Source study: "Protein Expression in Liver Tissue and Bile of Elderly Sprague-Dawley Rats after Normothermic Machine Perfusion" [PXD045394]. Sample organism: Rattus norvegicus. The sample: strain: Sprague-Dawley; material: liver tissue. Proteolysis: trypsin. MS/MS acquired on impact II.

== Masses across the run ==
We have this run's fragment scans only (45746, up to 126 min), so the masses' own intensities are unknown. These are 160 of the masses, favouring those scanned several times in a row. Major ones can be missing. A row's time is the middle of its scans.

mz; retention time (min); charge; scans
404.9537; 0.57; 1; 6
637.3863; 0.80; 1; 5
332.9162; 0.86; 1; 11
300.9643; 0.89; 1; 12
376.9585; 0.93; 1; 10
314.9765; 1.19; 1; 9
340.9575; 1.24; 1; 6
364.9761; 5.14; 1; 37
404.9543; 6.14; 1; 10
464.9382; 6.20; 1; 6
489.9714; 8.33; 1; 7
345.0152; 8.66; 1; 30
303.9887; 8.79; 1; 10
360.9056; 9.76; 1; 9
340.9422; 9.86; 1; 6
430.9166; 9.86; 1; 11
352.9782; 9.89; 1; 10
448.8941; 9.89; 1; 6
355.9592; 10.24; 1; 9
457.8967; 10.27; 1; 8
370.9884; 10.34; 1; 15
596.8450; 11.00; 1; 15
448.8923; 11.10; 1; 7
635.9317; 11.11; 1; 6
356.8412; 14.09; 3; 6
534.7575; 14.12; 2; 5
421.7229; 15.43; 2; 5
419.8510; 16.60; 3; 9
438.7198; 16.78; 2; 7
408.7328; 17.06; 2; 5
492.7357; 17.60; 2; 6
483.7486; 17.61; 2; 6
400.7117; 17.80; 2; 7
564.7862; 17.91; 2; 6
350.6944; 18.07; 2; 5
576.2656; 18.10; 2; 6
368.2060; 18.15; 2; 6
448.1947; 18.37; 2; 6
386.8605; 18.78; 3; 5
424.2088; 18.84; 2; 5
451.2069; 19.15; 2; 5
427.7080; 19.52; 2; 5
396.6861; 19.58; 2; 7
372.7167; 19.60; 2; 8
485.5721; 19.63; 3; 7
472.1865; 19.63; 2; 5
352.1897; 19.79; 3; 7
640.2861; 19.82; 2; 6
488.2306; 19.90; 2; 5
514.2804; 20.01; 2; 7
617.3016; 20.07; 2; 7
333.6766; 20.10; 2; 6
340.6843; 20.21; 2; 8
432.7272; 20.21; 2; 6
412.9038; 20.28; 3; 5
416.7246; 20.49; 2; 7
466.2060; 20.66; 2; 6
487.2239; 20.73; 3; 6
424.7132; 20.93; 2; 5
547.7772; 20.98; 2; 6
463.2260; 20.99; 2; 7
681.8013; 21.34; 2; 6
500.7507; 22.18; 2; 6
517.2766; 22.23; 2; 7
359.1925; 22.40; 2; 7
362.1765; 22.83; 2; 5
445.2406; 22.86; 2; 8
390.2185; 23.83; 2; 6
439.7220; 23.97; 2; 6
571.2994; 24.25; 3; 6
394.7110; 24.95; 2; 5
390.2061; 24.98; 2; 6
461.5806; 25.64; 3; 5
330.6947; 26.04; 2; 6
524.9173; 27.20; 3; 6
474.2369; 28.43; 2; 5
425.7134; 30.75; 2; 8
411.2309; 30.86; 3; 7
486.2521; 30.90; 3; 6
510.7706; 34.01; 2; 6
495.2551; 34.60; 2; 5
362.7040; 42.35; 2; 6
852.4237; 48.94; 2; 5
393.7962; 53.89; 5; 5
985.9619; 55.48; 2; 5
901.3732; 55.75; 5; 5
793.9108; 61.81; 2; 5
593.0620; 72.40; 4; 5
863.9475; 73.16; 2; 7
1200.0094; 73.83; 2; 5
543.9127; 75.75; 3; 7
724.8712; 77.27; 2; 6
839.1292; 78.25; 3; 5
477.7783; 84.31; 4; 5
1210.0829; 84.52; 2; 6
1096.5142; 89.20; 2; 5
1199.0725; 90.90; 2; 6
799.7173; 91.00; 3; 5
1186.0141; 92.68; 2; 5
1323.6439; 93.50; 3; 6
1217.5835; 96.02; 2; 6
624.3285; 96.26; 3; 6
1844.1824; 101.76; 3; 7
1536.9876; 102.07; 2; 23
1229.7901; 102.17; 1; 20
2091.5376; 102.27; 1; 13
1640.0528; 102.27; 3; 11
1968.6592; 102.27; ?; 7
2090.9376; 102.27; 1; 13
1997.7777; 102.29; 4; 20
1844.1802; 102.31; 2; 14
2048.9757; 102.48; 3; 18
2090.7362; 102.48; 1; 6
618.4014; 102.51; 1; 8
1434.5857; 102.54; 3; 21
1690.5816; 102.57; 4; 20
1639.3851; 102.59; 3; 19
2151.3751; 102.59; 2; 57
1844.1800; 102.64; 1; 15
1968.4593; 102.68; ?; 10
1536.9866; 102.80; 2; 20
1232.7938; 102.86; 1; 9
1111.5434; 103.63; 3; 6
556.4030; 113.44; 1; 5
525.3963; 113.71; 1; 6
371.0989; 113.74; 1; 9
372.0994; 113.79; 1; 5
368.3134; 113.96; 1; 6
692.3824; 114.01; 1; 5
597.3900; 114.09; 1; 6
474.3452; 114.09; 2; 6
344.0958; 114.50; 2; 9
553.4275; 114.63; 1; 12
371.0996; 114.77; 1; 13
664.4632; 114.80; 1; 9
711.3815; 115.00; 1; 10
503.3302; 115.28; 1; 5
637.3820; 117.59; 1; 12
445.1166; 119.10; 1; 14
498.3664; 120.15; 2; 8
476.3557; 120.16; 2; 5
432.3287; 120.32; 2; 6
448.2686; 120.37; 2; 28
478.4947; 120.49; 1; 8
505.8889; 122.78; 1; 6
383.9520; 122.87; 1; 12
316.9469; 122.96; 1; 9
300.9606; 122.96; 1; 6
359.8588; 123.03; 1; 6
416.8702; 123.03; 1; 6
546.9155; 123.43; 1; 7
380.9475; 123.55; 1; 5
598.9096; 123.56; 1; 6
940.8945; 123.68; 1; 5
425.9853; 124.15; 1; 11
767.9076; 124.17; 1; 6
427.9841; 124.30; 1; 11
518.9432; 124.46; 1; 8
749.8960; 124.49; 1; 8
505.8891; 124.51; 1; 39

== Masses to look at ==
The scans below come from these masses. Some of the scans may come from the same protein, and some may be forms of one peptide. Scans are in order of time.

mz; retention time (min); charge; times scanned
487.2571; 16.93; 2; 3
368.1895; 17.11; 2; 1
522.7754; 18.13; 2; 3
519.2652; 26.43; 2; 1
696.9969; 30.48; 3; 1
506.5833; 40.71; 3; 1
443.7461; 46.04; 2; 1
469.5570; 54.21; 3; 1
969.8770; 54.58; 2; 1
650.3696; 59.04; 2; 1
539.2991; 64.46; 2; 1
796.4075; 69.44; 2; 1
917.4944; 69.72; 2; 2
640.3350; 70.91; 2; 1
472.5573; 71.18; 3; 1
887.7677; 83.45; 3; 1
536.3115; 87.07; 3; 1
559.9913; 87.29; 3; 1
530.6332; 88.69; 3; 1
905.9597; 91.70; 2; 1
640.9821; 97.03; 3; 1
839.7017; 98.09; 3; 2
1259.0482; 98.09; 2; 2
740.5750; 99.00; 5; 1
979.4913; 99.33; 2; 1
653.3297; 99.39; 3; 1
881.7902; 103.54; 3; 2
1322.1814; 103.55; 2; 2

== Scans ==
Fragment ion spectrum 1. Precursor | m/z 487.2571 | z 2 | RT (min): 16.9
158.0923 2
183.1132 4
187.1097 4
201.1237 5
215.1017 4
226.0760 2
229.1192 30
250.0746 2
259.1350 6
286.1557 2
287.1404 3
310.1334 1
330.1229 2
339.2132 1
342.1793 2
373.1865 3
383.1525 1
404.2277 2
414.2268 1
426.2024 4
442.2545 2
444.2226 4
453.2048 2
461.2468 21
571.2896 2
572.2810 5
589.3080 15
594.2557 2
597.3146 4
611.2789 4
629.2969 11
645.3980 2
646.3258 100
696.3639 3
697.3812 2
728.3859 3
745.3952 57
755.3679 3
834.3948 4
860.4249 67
Annotated peaks:
m/z 404.2277: y3 +QTR
m/z 461.2468: y4 +G
m/z 589.3080: y5 +Q
m/z 646.3258: y6 +G
m/z 745.3952: y7 +V
m/z 860.4249: y8 +D
m/z 229.1192: b2 +ID
m/z 158.0923: y1-NH3
m/z 259.1350: y2-NH3
m/z 444.2226: y4-NH3
m/z 571.2896: y5-H2O
m/z 572.2810: y5-NH3
m/z 286.1557: y5-H2O++
m/z 629.2969: y6-NH3
m/z 201.1237: a2
m/z 187.1097: int DV-CO
m/z 215.1017: int DV
m/z 342.1793: int VGQG
Possible sequences:
#1 IDVGQGQTR | almost certain
Source protein: Fumarylacetoacetase (Fah, P25093)

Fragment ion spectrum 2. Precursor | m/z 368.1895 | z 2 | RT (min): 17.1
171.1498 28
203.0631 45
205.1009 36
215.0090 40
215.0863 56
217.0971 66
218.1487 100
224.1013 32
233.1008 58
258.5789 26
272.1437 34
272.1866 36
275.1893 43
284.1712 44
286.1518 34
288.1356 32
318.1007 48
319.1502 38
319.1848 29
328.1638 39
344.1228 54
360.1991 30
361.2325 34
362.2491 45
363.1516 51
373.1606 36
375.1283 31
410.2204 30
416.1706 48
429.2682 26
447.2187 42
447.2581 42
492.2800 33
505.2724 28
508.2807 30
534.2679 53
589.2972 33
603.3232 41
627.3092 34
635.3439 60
Annotated peaks:
m/z 492.2800: y4
m/z 375.1283: b4
m/z 603.3232: y5-H2O
Possible sequences:
#1 GGEMTLK | highly likely
Source protein: Protein NDRG2 (Ndrg2, Q8VBU2)

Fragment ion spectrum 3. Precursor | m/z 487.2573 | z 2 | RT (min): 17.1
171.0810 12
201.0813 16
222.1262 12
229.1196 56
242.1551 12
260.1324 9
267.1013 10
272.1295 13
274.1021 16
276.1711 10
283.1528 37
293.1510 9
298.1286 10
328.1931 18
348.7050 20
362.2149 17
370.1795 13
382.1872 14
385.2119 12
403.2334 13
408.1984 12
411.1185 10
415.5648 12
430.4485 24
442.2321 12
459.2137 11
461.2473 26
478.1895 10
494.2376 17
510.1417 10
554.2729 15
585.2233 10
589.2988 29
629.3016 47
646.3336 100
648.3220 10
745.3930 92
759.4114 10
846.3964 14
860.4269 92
Same precursor as scan 1 and at about the same time. The peaks in common include that scan's b2, y4, y5, y6, y7 and y8.
Annotated peaks:
m/z 276.1711: y2 +TR
m/z 461.2473: y4 +GQ
m/z 589.2988: y5 +Q
m/z 646.3336: y6 +G
m/z 745.3930: y7 +V
m/z 860.4269: y8 +D
m/z 229.1196: b2 +ID
m/z 328.1931: b3 +V
m/z 385.2119: b4 +G
m/z 222.1262: y4-H2O++
m/z 629.3016: y6-NH3
Possible sequences:
#1 IDVGQGQTR | almost certain
Source protein: Fumarylacetoacetase (Fah, P25093)

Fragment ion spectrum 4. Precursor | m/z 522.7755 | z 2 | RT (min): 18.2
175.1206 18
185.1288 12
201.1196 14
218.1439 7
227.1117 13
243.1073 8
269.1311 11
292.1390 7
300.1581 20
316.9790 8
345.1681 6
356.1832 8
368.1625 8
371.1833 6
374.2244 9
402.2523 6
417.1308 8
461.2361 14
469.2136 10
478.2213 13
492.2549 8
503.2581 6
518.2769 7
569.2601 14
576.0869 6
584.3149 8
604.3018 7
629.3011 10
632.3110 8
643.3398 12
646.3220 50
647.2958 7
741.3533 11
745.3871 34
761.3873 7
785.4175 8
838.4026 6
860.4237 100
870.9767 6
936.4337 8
Compared with scan 3, the neutral mass is about 71.04 Da heavier. Recurring here: that scan's y6, y7 and y8. Shifted by that mass: that scan's b2 to 300.1581 (b3 here).
Annotated peaks:
m/z 175.1206: y1 +R
m/z 646.3220: y6
m/z 745.3871: y7 +V
m/z 860.4237: y8 +D
m/z 185.1288: b2 +AI
m/z 300.1581: b3 +D
m/z 584.3149: b6 +VGQ
m/z 629.3011: y6-NH3
m/z 243.1073: int GQG
Possible sequences:
#1 AIDVGQGQTR | almost certain
Source protein: Fumarylacetoacetase (Fah, P25093)

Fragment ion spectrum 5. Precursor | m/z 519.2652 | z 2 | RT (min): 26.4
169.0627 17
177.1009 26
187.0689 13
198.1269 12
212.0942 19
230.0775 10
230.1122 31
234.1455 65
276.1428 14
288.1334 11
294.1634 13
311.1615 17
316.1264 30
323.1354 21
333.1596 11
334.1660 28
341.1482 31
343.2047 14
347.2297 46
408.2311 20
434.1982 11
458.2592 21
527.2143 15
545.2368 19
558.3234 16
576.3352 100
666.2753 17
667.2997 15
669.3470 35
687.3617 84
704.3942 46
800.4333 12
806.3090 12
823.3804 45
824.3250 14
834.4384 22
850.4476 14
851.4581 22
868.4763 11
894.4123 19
Annotated peaks:
m/z 234.1455: y2 +SK
m/z 347.2297: y3 +I
m/z 576.3352: y5 +TQ
m/z 704.3942: y6 +Q
m/z 851.4581: y7 +F
m/z 187.0689: b2 +EG
m/z 458.2592: y4-NH3
m/z 558.3234: y5-H2O
m/z 687.3617: y6-NH3
m/z 834.4384: y7-NH3
m/z 169.0627: b2-H2O
m/z 316.1264: b3-H2O
m/z 545.2368: b5-H2O
m/z 230.1122: int QT
Possible sequences:
#1 EGFQTQISK | almost certain
Source protein: Proteasome activator complex subunit 1 (Psme1, Q63797)

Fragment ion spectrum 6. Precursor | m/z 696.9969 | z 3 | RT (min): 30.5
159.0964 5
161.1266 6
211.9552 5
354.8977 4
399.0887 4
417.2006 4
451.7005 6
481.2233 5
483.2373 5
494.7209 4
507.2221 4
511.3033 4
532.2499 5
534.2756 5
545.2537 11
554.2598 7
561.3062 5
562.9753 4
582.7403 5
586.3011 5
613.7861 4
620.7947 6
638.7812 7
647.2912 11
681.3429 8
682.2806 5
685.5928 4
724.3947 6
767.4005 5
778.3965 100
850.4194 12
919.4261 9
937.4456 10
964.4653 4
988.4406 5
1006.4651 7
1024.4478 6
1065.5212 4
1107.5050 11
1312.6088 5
Annotated peaks:
m/z 681.3429: y7
m/z 778.3965: y8 +P
m/z 964.4653: y9 +W
m/z 1065.5212: y10 +T
m/z 850.4194: b8
m/z 937.4456: b9 +S
m/z 159.0964: y3-H2O++
m/z 417.2006: b8-NH3++
m/z 919.4261: b9-H2O
m/z 1006.4651: b10-H2O
m/z 1107.5050: b11-H2O
m/z 554.2598: b11-H2O++
m/z 647.2912: b12-H2O++
Possible sequences:
#1 SPIEHTGQSSTWPTTSGSTK | highly likely
Source protein: Plasma protease C1 inhibitor (Serping1, Q6P734)

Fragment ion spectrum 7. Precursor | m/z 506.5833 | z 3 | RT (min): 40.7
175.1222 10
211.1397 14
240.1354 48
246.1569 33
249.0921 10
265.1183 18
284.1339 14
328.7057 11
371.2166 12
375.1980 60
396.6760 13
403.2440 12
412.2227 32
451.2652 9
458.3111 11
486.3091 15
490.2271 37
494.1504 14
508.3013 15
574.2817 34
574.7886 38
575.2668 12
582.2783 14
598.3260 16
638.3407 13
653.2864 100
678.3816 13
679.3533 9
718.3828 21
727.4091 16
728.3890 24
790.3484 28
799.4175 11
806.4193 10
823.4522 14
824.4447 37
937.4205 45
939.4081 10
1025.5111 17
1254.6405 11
Annotated peaks:
m/z 175.1222: y1 +R
m/z 246.1569: y2 +A
m/z 375.1980: y3 +E
m/z 490.2271: y4 +D
m/z 653.2864: y5 +Y
m/z 790.3484: y6 +H
m/z 937.4205: y7 +F
m/z 574.2817: y9++ +PL
m/z 486.3091: int KPLF
m/z 574.7886: y9++ isotope
Possible sequences:
#1 [Acetyl]-AEKPLFHYDEAR | almost certain
Source protein: Glutathione S-transferase A6 (Gsta6, Q6AXY0)

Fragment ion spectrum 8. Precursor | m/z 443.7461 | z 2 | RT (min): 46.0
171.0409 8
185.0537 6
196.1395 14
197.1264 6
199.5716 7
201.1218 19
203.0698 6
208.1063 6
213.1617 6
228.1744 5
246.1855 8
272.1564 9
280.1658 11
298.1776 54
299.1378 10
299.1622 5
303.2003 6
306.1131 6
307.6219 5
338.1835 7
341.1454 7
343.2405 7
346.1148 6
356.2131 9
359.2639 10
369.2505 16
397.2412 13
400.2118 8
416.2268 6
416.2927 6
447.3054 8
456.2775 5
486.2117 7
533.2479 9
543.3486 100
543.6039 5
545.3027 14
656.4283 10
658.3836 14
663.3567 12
Annotated peaks:
m/z 246.1855: y2 +VK
m/z 359.2639: y3 +L
m/z 543.3486: y5 +PS
m/z 656.4283: y6 +I
m/z 203.0698: a2
m/z 280.1658: int IPS-H2O
m/z 298.1776: int IPS
m/z 397.2412: int PSLV
Possible sequences:
#1 DDIPSLVK | almost certain
Source protein: Hydroxyacid-oxoacid transhydrogenase, mitochondrial (Adhfe1, Q4QQW3)

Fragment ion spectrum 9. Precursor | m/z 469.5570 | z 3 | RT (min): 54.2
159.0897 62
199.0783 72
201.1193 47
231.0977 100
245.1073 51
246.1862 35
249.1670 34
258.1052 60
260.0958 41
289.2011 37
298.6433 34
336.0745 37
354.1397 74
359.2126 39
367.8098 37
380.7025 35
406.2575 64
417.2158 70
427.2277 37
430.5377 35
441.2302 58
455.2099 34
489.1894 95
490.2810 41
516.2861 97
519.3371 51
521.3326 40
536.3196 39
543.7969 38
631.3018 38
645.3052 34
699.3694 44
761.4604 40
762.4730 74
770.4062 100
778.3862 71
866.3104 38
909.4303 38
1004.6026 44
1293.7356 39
Annotated peaks: nothing assigned
Possible sequences: no reliable match

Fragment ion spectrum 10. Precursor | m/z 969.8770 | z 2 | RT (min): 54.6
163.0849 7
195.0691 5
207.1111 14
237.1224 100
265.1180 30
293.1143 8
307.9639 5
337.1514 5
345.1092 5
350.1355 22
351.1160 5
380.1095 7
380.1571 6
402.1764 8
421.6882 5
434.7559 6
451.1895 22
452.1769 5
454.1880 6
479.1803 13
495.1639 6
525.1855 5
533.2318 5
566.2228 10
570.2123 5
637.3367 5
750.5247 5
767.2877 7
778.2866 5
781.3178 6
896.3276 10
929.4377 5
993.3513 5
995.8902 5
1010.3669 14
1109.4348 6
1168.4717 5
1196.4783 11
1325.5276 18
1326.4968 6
Annotated peaks: nothing assigned
Possible sequences: unidentified

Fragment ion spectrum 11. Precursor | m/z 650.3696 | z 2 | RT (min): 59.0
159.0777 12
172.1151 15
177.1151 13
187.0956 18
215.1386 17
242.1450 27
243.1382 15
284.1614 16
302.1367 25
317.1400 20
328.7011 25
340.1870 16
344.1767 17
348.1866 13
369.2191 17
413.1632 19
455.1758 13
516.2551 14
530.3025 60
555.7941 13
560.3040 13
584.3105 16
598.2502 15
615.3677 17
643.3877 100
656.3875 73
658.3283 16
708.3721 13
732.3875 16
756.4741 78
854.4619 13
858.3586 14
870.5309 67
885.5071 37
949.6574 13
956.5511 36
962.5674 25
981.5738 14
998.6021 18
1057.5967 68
Annotated peaks:
m/z 530.3025: y5
m/z 643.3877: y6 +L
m/z 756.4741: y7 +I
m/z 885.5071: y8 +E
m/z 956.5511: y9 +A
m/z 1057.5967: y10 +T
m/z 243.1382: b2 +LE
m/z 344.1767: b3 +T
m/z 215.1386: a2
m/z 302.1367: int ETA
Possible sequences:
#1 LETAEILGANIR | highly likely
Source protein: Hydroxyacid-oxoacid transhydrogenase, mitochondrial (Adhfe1, Q4QQW3)

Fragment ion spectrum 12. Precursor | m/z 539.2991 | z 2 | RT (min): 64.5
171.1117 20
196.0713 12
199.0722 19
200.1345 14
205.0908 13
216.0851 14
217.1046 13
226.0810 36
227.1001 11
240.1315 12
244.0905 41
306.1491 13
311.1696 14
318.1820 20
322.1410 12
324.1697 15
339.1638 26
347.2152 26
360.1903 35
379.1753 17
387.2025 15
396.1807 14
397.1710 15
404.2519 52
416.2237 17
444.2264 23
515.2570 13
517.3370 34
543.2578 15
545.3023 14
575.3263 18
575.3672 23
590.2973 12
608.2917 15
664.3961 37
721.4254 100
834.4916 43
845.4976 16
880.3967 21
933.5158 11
Annotated peaks:
m/z 404.2519: y4
m/z 517.3370: y5 +L
m/z 664.3961: y6 +F
m/z 721.4254: y7 +G
m/z 244.0905: b2 +EN
m/z 226.0810: b2-H2O
m/z 339.1638: b3-H2O
m/z 396.1807: b4-H2O
m/z 397.1710: b4-NH3
m/z 543.2578: b5-H2O
m/z 171.1117: int LG
m/z 318.1820: int LGF
Possible sequences:
#1 ENLGFLGSLK | almost certain
Source protein: Succinate--CoA ligase [GDP-forming] subunit beta, mitochondrial (Suclg2, A0A8I6AHY6)

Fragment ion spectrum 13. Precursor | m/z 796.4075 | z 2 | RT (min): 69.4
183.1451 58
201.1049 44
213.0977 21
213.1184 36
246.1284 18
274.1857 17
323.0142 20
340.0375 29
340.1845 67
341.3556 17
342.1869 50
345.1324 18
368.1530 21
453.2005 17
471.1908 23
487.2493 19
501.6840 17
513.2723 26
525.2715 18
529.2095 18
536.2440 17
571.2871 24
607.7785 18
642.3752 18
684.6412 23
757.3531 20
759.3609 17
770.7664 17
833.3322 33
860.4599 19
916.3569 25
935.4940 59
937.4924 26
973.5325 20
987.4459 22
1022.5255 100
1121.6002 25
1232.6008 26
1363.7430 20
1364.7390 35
Annotated peaks:
m/z 935.4940: y8
m/z 1022.5255: y9 +S
m/z 1121.6002: y10 +V
m/z 1363.7430: y12 +IE
m/z 342.1869: b3 +MPI
m/z 201.1049: a2
m/z 513.2723: int PSQLS
Possible sequences:
#1 MPIEVSPSQLSTFR | highly likely
Source protein: Carbonic anhydrase 5A, mitochondrial (Ca5a, P43165)

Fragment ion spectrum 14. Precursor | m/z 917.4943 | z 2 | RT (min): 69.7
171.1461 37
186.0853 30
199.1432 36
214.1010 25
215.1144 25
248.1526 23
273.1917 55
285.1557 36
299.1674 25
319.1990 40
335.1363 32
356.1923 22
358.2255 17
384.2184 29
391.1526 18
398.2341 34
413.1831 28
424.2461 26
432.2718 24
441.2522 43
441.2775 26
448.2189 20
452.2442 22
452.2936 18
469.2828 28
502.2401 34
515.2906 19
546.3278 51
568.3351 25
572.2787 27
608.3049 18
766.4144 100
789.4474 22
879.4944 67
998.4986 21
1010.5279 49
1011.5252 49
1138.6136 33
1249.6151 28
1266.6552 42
Annotated peaks:
m/z 319.1990: y3 +ATK
m/z 546.3278: y5 +NL
m/z 766.4144: y7 +GY
m/z 879.4944: y8 +I
m/z 1010.5279: y9 +M
m/z 1138.6136: y10 +Q
m/z 1266.6552: y11 +Q
m/z 199.1432: b2 +VV
m/z 384.2184: b4 +GQ
m/z 568.3351: b6 +LA
m/z 1249.6151: y11-NH3
m/z 171.1461: a2
m/z 285.1557: int VGQ
m/z 335.1363: int GYN
m/z 448.2189: int IGYN
m/z 1011.5252: y9 isotope
Possible sequences:
#1 VVGQLAQQMIGYNLATK | almost certain
Source protein: Succinate--CoA ligase [GDP-forming] subunit beta, mitochondrial (Suclg2, A0A8I6AHY6)

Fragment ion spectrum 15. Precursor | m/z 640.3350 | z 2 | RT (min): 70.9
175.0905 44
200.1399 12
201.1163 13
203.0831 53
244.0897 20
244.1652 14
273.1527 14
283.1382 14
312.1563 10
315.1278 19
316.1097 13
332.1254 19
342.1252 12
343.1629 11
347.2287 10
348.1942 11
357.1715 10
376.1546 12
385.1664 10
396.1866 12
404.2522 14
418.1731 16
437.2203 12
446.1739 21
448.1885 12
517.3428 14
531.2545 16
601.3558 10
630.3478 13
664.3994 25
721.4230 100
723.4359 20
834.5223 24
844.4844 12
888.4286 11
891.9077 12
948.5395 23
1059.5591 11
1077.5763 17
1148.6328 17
Compared with scan 12, this peptide measures about 202.07 Da heavier. Recurring here: scan 12's y4, y5, y6 and y7. Moved by the same mass: that scan's b2 to 446.1739 (b4 here).
Annotated peaks:
m/z 347.2287: y3 +SLK
m/z 404.2522: y4 +G
m/z 517.3428: y5 +L
m/z 664.3994: y6 +F
m/z 721.4230: y7 +G
m/z 834.5223: y8 +L
m/z 948.5395: y9 +N
m/z 1077.5763: y10 +E
m/z 1148.6328: y11 +A
m/z 203.0831: b2 +MA
m/z 332.1254: b3 +E
m/z 446.1739: b4 +N
m/z 175.0905: a2
m/z 418.1731: a4
m/z 315.1278: int AEN
Possible sequences:
#1 MAENLGFLGSLK | almost certain
Source protein: Succinate--CoA ligase [GDP-forming] subunit beta, mitochondrial (Suclg2, A0A8I6AHY6)

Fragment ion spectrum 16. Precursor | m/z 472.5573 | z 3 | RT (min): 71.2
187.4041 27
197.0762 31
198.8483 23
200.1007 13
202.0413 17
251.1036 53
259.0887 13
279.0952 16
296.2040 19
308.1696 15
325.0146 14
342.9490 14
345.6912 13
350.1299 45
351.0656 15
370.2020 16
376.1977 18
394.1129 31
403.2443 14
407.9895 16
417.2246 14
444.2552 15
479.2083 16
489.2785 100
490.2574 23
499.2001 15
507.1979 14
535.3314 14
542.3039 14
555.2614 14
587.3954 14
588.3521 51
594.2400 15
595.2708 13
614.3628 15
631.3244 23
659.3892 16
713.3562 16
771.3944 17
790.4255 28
Annotated peaks:
m/z 489.2785: y4
m/z 588.3521: y5 +V
m/z 659.3892: y6 +A
m/z 790.4255: y7 +M
m/z 279.0952: b2 +DY
m/z 350.1299: b3 +A
m/z 251.1036: a2
Possible sequences:
#1 DYAFEMAVSNIR | almost certain
Source protein: Hydroxyacid-oxoacid transhydrogenase, mitochondrial (Adhfe1, Q4QQW3)

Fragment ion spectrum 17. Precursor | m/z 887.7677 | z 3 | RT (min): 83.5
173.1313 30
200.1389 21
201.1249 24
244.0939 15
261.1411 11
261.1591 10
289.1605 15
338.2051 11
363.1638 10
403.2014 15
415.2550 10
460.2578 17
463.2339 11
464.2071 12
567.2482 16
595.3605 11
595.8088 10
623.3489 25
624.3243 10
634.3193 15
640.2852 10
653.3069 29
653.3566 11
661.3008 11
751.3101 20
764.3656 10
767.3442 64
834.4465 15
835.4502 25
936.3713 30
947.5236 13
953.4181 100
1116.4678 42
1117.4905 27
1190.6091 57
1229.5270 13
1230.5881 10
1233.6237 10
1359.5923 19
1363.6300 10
Annotated peaks:
m/z 289.1605: y2 +NR
m/z 403.2014: y3 +N
m/z 653.3069: y5 +SY
m/z 767.3442: y6 +N
m/z 953.4181: y7 +W
m/z 1116.4678: y8 +Y
m/z 201.1249: b2 +SL
m/z 415.2550: b4 +IT
m/z 623.3489: b6 +HA
m/z 834.4465: b8 +PN
m/z 947.5236: b9 +L
m/z 1190.6091: b11 +EN
m/z 595.8088: b11++
m/z 173.1313: a2
m/z 244.0939: int EN
m/z 463.2339: int LYW
Possible sequences:
#1 SLITHAPNLENIELYWNSYNNR | almost certain
Source protein: Protein NDRG2 (Ndrg2, Q8VBU2)

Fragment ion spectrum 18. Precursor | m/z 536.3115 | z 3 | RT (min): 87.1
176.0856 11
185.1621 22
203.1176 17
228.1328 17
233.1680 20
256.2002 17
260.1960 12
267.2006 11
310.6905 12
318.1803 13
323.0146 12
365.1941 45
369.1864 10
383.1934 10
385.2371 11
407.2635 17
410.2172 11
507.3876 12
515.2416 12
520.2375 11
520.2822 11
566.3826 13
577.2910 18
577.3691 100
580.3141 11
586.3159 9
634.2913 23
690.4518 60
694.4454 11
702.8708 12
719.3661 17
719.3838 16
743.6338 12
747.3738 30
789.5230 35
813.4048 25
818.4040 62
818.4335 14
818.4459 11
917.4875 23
Annotated peaks:
m/z 260.1960: y2 +LK
m/z 407.2635: y3 +F
m/z 577.3691: y5 +GI
m/z 690.4518: y6 +L
m/z 789.5230: y7 +V
m/z 228.1328: b2 +VQ
m/z 365.1941: b3 +H
m/z 634.2913: b6 +PDG
m/z 747.3738: b7 +L
m/z 818.4040: b8 +A
m/z 917.4875: b9 +V
m/z 719.3838: a7
m/z 318.1803: int GIF
m/z 383.1934: int PDGL
Possible sequences:
#1 VQHPDGLAVLGIFLK | almost certain
Source protein: Carbonic anhydrase 2 (Ca2, P27139)

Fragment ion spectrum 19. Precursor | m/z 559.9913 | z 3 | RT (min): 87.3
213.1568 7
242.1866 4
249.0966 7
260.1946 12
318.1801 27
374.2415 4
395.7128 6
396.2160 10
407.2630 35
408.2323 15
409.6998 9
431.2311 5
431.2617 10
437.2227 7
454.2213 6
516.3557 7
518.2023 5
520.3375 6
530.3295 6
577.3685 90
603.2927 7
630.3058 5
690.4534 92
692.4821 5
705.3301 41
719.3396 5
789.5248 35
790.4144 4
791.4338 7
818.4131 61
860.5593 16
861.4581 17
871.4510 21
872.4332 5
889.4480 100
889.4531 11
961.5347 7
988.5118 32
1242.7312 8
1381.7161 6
Relative to scan 18, the neutral mass is about 71.04 Da heavier. Shared peaks include scan 18's y2, y3, y5, y6 and y7. Moved by the same mass: scan 18's b6 to 705.3301 (b7 here), b7 to 818.4131 (b8 here), b8 to 889.4531 (b9 here), b9 to 988.5118 (b10 here).
Annotated peaks:
m/z 260.1946: y2 +LK
m/z 407.2630: y3 +F
m/z 577.3685: y5 +GI
m/z 690.4534: y6 +L
m/z 789.5248: y7 +V
m/z 860.5593: y8 +A
m/z 1242.7312: y12
m/z 705.3301: b7
m/z 818.4131: b8 +L
m/z 889.4531: b9 +A
m/z 988.5118: b10 +V
m/z 242.1866: y2-H2O
m/z 630.3058: b6-H2O
m/z 871.4510: b9-H2O
m/z 872.4332: b9-NH3
m/z 790.4144: a8
m/z 861.4581: a9
m/z 318.1801: int GIF
m/z 374.2415: int IFL
m/z 431.2617: int LGIF
Possible sequences:
#1 AVQHPDGLAVLGIFLK | almost certain
Source protein: Carbonic anhydrase 2 (Ca2, P27139)

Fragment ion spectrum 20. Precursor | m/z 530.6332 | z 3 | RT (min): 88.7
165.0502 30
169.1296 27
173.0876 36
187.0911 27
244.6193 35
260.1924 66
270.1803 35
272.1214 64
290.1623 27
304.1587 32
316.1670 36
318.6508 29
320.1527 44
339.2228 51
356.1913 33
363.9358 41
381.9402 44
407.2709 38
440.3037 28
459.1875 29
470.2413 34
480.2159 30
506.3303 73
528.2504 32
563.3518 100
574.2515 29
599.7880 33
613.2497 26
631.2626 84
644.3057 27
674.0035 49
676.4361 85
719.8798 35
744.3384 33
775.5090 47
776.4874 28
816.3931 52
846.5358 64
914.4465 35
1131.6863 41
Annotated peaks:
m/z 260.1924: y2 +LK
m/z 407.2709: y3 +F
m/z 506.3303: y4 +V
m/z 563.3518: y5 +G
m/z 676.4361: y6 +I
m/z 775.5090: y7 +V
m/z 846.5358: y8 +A
m/z 173.0876: b2 +AT
m/z 574.2515: b6
m/z 631.2626: b7 +G
m/z 744.3384: b8 +L
m/z 914.4465: b10 +AV
m/z 613.2497: b7-H2O
m/z 270.1803: int VIG
m/z 356.1913: int NGLA
Possible sequences:
#1 ATTGENGLAVIGVFLK | almost certain
Source protein: Carbonic anhydrase 5A, mitochondrial (Ca5a, P43165)

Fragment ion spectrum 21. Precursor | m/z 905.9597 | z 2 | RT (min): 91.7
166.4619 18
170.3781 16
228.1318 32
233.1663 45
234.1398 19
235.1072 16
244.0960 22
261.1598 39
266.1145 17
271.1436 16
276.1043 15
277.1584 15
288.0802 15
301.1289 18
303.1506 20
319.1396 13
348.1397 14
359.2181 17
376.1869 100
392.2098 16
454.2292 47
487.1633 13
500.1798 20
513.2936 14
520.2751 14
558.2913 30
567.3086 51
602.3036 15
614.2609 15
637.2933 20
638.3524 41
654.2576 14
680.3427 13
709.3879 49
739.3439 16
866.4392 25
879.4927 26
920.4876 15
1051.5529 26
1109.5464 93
Annotated peaks:
m/z 454.2292: y4
m/z 567.3086: y5 +L
m/z 638.3524: y6 +A
m/z 709.3879: y7 +A
m/z 879.4927: y9 +GL
m/z 1109.5464: y11 +DD
m/z 261.1598: b2 +LF
m/z 376.1869: b3 +D
m/z 233.1663: a2
m/z 288.0802: int DDG
Possible sequences:
#1 LFDLNVDDGLAALGYSK | almost certain
Source protein: Hydroxyacid-oxoacid transhydrogenase, mitochondrial (Adhfe1, Q4QQW3)

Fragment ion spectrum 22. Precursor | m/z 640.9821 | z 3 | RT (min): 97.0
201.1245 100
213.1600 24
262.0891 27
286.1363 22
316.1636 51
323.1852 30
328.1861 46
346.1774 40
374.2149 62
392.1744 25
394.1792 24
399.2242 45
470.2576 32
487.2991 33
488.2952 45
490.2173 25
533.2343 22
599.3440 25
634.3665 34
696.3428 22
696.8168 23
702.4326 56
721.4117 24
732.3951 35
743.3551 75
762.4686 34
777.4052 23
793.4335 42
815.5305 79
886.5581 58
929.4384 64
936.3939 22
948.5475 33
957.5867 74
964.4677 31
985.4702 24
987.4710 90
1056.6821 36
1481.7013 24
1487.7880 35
Annotated peaks:
m/z 374.2149: y4
m/z 487.2991: y5 +I
m/z 634.3665: y6 +F
m/z 1487.7880: y14-H2O
Possible sequences:
#1 DGEGGLPAFLENSFIGAAR | highly likely
Source protein: U8 snoRNA-decapping enzyme (Nudt16, G3V7P6)

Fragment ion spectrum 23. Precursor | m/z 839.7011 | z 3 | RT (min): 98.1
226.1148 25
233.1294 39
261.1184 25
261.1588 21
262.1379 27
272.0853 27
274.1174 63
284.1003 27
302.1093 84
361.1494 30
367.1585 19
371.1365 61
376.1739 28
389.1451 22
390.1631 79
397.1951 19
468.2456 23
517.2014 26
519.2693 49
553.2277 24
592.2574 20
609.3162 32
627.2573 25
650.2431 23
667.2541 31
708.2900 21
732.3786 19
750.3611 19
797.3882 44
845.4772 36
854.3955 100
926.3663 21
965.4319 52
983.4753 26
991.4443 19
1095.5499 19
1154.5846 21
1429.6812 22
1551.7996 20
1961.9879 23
Annotated peaks:
m/z 262.1379: y2 +DK
m/z 609.3162: y5 +SFL
m/z 797.3882: y7 +GM
m/z 854.3955: y8 +G
m/z 1095.5499: y10 +LQ
m/z 1429.6812: y13 +NYG
m/z 991.4443: y17++
m/z 302.1093: b2 +DW
m/z 389.1451: b3 +S
m/z 965.4319: y9-NH3
m/z 284.1003: b2-H2O
m/z 371.1365: b3-H2O
m/z 274.1174: a2
m/z 361.1494: a3
m/z 261.1588: int FL
m/z 390.1631: int PYE
m/z 553.2277: int PYEY
Possible sequences:
#1 DWSFPYEYNYGLQGGMSFLDK | highly likely
Source protein: Atlastin-3 (Atl3, Q0ZHH6)

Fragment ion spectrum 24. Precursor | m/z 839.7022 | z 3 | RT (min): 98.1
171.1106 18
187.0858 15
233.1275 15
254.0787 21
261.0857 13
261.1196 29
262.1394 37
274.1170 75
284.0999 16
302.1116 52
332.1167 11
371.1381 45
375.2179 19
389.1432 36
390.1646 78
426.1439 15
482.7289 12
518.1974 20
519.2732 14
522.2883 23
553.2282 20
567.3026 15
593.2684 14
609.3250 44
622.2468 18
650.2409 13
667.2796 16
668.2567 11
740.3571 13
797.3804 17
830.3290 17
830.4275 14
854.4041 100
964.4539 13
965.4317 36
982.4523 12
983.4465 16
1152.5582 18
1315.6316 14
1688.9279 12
Same precursor as scan 23 and at about the same time. The peaks in common include scan 23's b2, b3, y2, y5, y7 and y8.
Annotated peaks:
m/z 262.1394: y2 +DK
m/z 375.2179: y3 +L
m/z 522.2883: y4 +F
m/z 609.3250: y5 +S
m/z 740.3571: y6 +M
m/z 797.3804: y7 +G
m/z 854.4041: y8 +G
m/z 982.4523: y9 +Q
m/z 1152.5582: y11 +GL
m/z 1315.6316: y12 +Y
m/z 302.1116: b2 +DW
m/z 389.1432: b3 +S
m/z 964.4539: y9-H2O
m/z 965.4317: y9-NH3
m/z 482.7289: y9-H2O++
m/z 284.0999: b2-H2O
m/z 371.1381: b3-H2O
m/z 518.1974: b4-H2O
m/z 274.1170: a2
m/z 171.1106: int GL
m/z 233.1275: int PY-CO
m/z 261.1196: int PY
m/z 390.1646: int PYE
m/z 553.2282: int PYEY
m/z 830.3290: int PYEYNY
Possible sequences:
#1 DWSFPYEYNYGLQGGMSFLDK | almost certain
Source protein: Atlastin-3 (Atl3, Q0ZHH6)

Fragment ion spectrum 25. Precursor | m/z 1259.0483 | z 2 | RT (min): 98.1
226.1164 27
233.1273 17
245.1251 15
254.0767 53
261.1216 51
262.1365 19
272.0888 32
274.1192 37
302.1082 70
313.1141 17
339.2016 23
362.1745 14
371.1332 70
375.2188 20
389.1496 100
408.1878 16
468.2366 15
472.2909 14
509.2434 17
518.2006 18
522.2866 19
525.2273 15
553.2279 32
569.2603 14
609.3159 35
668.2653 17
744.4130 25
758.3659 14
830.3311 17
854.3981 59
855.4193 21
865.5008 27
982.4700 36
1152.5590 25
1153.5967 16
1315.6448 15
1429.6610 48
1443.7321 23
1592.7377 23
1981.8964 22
Same neutral mass as scan 23, at another charge and at about the same time. Recurring here: scan 23's b2, y2, y5, y8 and y13.
Annotated peaks:
m/z 262.1365: y2 +DK
m/z 375.2188: y3 +L
m/z 522.2866: y4 +F
m/z 609.3159: y5 +S
m/z 854.3981: y8 +GGM
m/z 982.4700: y9 +Q
m/z 1152.5590: y11 +GL
m/z 1429.6610: y13 +NY
m/z 1592.7377: y14 +Y
m/z 1981.8964: y17 +PYE
m/z 302.1082: b2 +DW
m/z 371.1332: b3-H2O
m/z 518.2006: b4-H2O
m/z 274.1192: a2
m/z 233.1273: int PY-CO
m/z 245.1251: int FP
m/z 261.1216: int PY
m/z 408.1878: int FPY
m/z 830.3311: int PYEYNY
Possible sequences:
#1 DWSFPYEYNYGLQGGMSFLDK | almost certain
Source protein: Atlastin-3 (Atl3, Q0ZHH6)

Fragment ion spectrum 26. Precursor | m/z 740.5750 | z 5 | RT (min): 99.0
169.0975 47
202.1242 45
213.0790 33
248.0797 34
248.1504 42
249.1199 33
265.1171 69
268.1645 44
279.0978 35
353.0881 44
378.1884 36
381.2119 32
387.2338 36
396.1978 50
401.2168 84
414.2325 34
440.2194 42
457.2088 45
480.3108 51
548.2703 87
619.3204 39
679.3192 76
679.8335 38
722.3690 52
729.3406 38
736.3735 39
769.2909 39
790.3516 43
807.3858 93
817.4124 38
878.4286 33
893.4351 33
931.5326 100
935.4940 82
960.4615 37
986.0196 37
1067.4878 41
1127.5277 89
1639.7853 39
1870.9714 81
Annotated peaks:
m/z 401.2168: y3 +PER
m/z 679.3192: y5 +MF
m/z 807.3858: y6 +Q
m/z 878.4286: y7 +A
m/z 679.8335: b12++
m/z 736.3735: b13++ +L
m/z 935.4940: b17++
m/z 986.0196: b18++ +T
m/z 790.3516: y6-NH3
m/z 265.1171: a2
m/z 268.1645: int PAV
Possible sequences:
#1 EYNVDHPLVPHGLSVVLTSPAVFTFTAQMFPER | highly likely
Source protein: Hydroxyacid-oxoacid transhydrogenase, mitochondrial (Adhfe1, Q4QQW3)

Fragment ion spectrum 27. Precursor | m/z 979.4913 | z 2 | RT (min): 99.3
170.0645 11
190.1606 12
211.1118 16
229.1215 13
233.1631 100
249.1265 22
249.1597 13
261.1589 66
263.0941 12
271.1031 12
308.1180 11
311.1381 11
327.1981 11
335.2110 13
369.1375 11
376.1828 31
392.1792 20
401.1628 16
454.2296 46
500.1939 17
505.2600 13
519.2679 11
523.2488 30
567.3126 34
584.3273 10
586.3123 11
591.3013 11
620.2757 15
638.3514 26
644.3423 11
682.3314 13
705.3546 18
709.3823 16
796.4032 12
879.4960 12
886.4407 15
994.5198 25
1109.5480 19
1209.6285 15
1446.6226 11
Relative to scan 21, the neutral mass is about 147.06 Da heavier. Shared peaks include that scan's y4, y5, y6, y7, y9 and y11. Shifted by that mass: scan 21's b3 to 523.2488 (b4 here).
Annotated peaks:
m/z 454.2296: y4
m/z 567.3126: y5 +L
m/z 638.3514: y6 +A
m/z 709.3823: y7 +A
m/z 879.4960: y9 +GL
m/z 994.5198: y10 +D
m/z 1109.5480: y11 +D
m/z 261.1589: b2 +FL
m/z 523.2488: b4 +FD
m/z 233.1631: a2
Possible sequences:
#1 FLFDLNVDDGLAALGYSK | almost certain
Source protein: Hydroxyacid-oxoacid transhydrogenase, mitochondrial (Adhfe1, Q4QQW3)

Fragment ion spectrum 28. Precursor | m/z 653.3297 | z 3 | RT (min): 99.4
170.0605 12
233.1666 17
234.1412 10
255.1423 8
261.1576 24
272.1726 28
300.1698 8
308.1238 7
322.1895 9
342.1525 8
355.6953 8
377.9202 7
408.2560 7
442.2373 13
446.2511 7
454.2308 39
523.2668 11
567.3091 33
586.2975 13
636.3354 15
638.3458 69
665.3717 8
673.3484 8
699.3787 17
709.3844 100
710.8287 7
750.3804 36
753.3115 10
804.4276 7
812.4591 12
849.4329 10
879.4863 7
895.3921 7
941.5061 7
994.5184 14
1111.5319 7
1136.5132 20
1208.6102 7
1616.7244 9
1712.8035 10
Same neutral mass as scan 27, in a different charge state and at about the same time. Shared peaks include scan 27's b2, y4, y5, y6, y7, y9 and y10.
Annotated peaks:
m/z 234.1412: y2 +SK
m/z 454.2308: y4 +GY
m/z 567.3091: y5 +L
m/z 638.3458: y6 +A
m/z 709.3844: y7 +A
m/z 879.4863: y9 +GL
m/z 994.5184: y10 +D
m/z 1208.6102: y12 +VD
m/z 261.1576: b2 +FL
m/z 636.3354: b5 +FDL
m/z 750.3804: b6 +N
m/z 849.4329: b7 +V
m/z 1136.5132: b10 +DDG
m/z 233.1666: a2
m/z 308.1238: int GYS
Possible sequences:
#1 FLFDLNVDDGLAALGYSK | almost certain
Source protein: Hydroxyacid-oxoacid transhydrogenase, mitochondrial (Adhfe1, Q4QQW3)

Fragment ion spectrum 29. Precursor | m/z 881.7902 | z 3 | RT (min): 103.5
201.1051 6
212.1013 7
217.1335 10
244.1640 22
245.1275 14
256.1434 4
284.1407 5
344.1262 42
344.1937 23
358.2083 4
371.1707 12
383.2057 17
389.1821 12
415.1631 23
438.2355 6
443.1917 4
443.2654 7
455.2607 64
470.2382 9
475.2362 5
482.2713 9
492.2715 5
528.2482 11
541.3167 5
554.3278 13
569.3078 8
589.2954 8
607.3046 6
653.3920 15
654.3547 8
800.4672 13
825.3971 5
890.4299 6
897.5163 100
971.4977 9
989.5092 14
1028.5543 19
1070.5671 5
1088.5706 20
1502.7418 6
Annotated peaks:
m/z 244.1640: y2 +PK
m/z 358.2083: y3 +N
m/z 455.2607: y4 +P
m/z 554.3278: y5 +V
m/z 653.3920: y6 +V
m/z 800.4672: y7 +F
m/z 897.5163: y8 +P
m/z 1028.5543: y9 +M
m/z 607.3046: b6
m/z 890.4299: b8 +PW
m/z 989.5092: b9 +V
m/z 1088.5706: b10 +V
m/z 1502.7418: b14
m/z 438.2355: y4-NH3
m/z 389.1821: b4-H2O
m/z 589.2954: b6-H2O
m/z 971.4977: b9-H2O
m/z 1070.5671: b10-H2O
m/z 212.1013: int PN
m/z 217.1335: int PF-CO
m/z 245.1275: int PF
m/z 256.1434: int PW-CO
m/z 284.1407: int PW
m/z 344.1262: int PMD
m/z 344.1937: int PFV
m/z 371.1707: int SPW
m/z 383.2057: int PWV
m/z 415.1631: int PMDA
m/z 443.1917: int VPMD
m/z 443.2654: int PFVV
m/z 470.2382: int SPWV
m/z 475.2362: int MPFV
m/z 482.2713: int PWVV
m/z 528.2482: int PMDAL
m/z 654.3547: int PFVVPN
Possible sequences:
#1 FGTTISPWVVPMDALMPFVVPNPK | almost certain
Source protein: Fumarylacetoacetase (Fah, P25093)

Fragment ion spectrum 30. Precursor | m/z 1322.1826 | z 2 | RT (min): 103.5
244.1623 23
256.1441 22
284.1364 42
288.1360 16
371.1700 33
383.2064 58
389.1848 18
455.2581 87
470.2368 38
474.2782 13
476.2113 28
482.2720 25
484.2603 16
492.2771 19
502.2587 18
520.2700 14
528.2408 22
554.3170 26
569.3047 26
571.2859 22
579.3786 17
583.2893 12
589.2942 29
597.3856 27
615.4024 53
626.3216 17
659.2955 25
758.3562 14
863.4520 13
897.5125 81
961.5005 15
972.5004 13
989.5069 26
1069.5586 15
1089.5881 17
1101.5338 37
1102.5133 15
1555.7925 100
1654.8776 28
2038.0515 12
The same neutral mass as scan 29, in a different charge state and at about the same time. The peaks in common include that scan's b9, y2, y4, y5 and y8.
Annotated peaks:
m/z 244.1623: y2 +PK
m/z 455.2581: y4 +PN
m/z 554.3170: y5 +V
m/z 897.5125: y8 +PFV
m/z 1555.7925: y14
m/z 1654.8776: y15 +V
m/z 520.2700: b5
m/z 989.5069: b9
m/z 961.5005: y17-H2O++
m/z 288.1360: b3-H2O
m/z 389.1848: b4-H2O
m/z 502.2587: b5-H2O
m/z 589.2942: b6-H2O
m/z 492.2771: a5
m/z 256.1441: int PW-CO
m/z 284.1364: int PW
m/z 371.1700: int SPW
m/z 383.2064: int PWV
m/z 470.2368: int SPWV
m/z 482.2720: int PWVV
Possible sequences:
#1 FGTTISPWVVPMDALMPFVVPNPK | highly likely
Source protein: Fumarylacetoacetase (Fah, P25093)

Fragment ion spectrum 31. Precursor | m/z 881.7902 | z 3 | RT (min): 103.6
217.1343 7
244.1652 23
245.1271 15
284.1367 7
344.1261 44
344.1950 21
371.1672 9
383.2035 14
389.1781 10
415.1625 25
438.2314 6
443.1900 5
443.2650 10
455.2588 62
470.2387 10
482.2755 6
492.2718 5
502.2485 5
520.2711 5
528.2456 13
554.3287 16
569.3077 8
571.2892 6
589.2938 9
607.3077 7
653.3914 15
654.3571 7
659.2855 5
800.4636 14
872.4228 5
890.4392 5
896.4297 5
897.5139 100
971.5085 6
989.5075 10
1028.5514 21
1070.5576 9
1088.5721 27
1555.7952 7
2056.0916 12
Same precursor as scan 29 and at about the same time. Recurring here: that scan's b10, y2, y4, y5, y6, y7, y8 and y9.
Annotated peaks:
m/z 244.1652: y2 +PK
m/z 455.2588: y4 +PN
m/z 554.3287: y5 +V
m/z 653.3914: y6 +V
m/z 800.4636: y7 +F
m/z 897.5139: y8 +P
m/z 1028.5514: y9 +M
m/z 1555.7952: y14
m/z 520.2711: b5
m/z 607.3077: b6 +S
m/z 890.4392: b8 +PW
m/z 989.5075: b9 +V
m/z 1088.5721: b10 +V
m/z 438.2314: y4-NH3
m/z 389.1781: b4-H2O
m/z 589.2938: b6-H2O
m/z 872.4228: b8-H2O
m/z 971.5085: b9-H2O
m/z 1070.5576: b10-H2O
m/z 217.1343: int PF-CO
m/z 245.1271: int PF
m/z 284.1367: int PW
m/z 344.1261: int PMD
m/z 344.1950: int PFV
m/z 371.1672: int SPW
m/z 383.2035: int PWV
m/z 415.1625: int PMDA
m/z 443.2650: int PFVV
m/z 470.2387: int SPWV
m/z 482.2755: int PWVV
m/z 528.2456: int PMDAL
m/z 654.3571: int PFVVPN
m/z 659.2855: int PMDALM
Possible sequences:
#1 FGTTISPWVVPMDALMPFVVPNPK | almost certain
Source protein: Fumarylacetoacetase (Fah, P25093)

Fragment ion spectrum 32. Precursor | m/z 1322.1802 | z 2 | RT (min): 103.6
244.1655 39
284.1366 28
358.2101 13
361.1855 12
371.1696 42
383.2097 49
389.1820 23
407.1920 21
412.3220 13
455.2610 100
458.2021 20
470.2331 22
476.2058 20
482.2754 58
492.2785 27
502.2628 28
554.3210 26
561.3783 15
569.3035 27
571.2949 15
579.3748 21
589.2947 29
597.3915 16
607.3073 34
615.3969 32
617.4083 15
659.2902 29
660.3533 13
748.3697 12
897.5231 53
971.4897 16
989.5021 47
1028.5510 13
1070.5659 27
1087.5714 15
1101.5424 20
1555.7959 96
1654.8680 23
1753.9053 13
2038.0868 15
Same neutral mass as scan 29, in a different charge state and at about the same time. Shared peaks include scan 29's b6, b9, y2, y3, y4, y5, y8 and y9.
Annotated peaks:
m/z 244.1655: y2 +PK
m/z 358.2101: y3 +N
m/z 455.2610: y4 +P
m/z 554.3210: y5 +V
m/z 897.5231: y8 +PFV
m/z 1028.5510: y9 +M
m/z 1555.7959: y14
m/z 1654.8680: y15 +V
m/z 1753.9053: y16 +V
m/z 407.1920: b4
m/z 607.3073: b6 +IS
m/z 989.5021: b9 +PWV
m/z 389.1820: b4-H2O
m/z 502.2628: b5-H2O
m/z 589.2947: b6-H2O
m/z 971.4897: b9-H2O
m/z 1070.5659: b10-H2O
m/z 284.1366: int PW
m/z 371.1696: int SPW
m/z 383.2097: int PWV
m/z 482.2754: int PWVV
m/z 659.2902: int PMDALM
Possible sequences:
#1 FGTTISPWVVPMDALMPFVVPNPK | highly likely
Source protein: Fumarylacetoacetase (Fah, P25093)

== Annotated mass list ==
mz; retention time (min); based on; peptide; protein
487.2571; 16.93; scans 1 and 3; IDVGQGQTR; Fah
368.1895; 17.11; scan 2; GGEMTLK; Ndrg2
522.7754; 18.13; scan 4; AIDVGQGQTR; Fah
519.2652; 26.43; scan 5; EGFQTQISK; Psme1
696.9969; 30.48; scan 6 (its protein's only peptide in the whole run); SPIEHTGQSSTWPTTSGSTK; Serping1 (rests on one peptide)
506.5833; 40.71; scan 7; [Acetyl]-AEKPLFHYDEAR; Gsta6
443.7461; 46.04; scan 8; DDIPSLVK; Adhfe1
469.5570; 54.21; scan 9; unknown; -
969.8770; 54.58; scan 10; unknown; -
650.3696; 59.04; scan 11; LETAEILGANIR; Adhfe1
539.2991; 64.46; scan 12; ENLGFLGSLK; Suclg2
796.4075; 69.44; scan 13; MPIEVSPSQLSTFR; Ca5a
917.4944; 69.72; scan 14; VVGQLAQQMIGYNLATK; Suclg2
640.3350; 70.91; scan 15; MAENLGFLGSLK; Suclg2
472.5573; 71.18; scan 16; DYAFEMAVSNIR; Adhfe1
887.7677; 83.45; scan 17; SLITHAPNLENIELYWNSYNNR; Ndrg2
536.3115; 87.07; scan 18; VQHPDGLAVLGIFLK; Ca2
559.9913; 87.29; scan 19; AVQHPDGLAVLGIFLK; Ca2
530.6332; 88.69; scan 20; ATTGENGLAVIGVFLK; Ca5a
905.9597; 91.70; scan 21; LFDLNVDDGLAALGYSK; Adhfe1
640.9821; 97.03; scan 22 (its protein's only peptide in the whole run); DGEGGLPAFLENSFIGAAR; Nudt16 (rests on one peptide)
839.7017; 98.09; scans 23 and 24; DWSFPYEYNYGLQGGMSFLDK; Atl3
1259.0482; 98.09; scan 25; DWSFPYEYNYGLQGGMSFLDK; Atl3
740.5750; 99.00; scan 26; EYNVDHPLVPHGLSVVLTSPAVFTFTAQMFPER; Adhfe1
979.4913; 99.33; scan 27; FLFDLNVDDGLAALGYSK; Adhfe1
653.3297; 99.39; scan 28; FLFDLNVDDGLAALGYSK; Adhfe1
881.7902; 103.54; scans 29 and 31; FGTTISPWVVPMDALMPFVVPNPK; Fah
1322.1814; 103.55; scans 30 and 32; FGTTISPWVVPMDALMPFVVPNPK; Fah

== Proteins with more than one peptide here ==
- Scans 1, 3, 4, 29, 30, 31 and 32: 3 peptides of Fumarylacetoacetase (Fah, P25093). These scans cover residues 255-278 and 372-381 of its 419 residues.
- Scans 2 and 17: 2 peptides of Protein NDRG2 (Ndrg2, Q8VBU2). These scans cover residues 219-240 and 248-254 of its 371 residues.
- Scans 8, 11, 16, 21, 26, 27 and 28: 6 peptides of Hydroxyacid-oxoacid transhydrogenase, mitochondrial (Adhfe1, Q4QQW3). These scans cover residues 44-55, 347-379, 381-392 and 410-435 of its 467 residues.
- Scans 12, 14 and 15: 3 peptides of Succinate--CoA ligase [GDP-forming] subunit beta, mitochondrial (Suclg2, A0A8I6AHY6). These scans cover residues 122-138 and 217-228 of its 442 residues.
- Scans 13 and 20: 2 peptides of Carbonic anhydrase 5A, mitochondrial (Ca5a, P43165). These scans cover residues 169-184 and 249-262 of its 304 residues.
- Scans 18 and 19: 2 peptides of Carbonic anhydrase 2 (Ca2, P27139). These scans cover residues 133-148 of its 260 residues.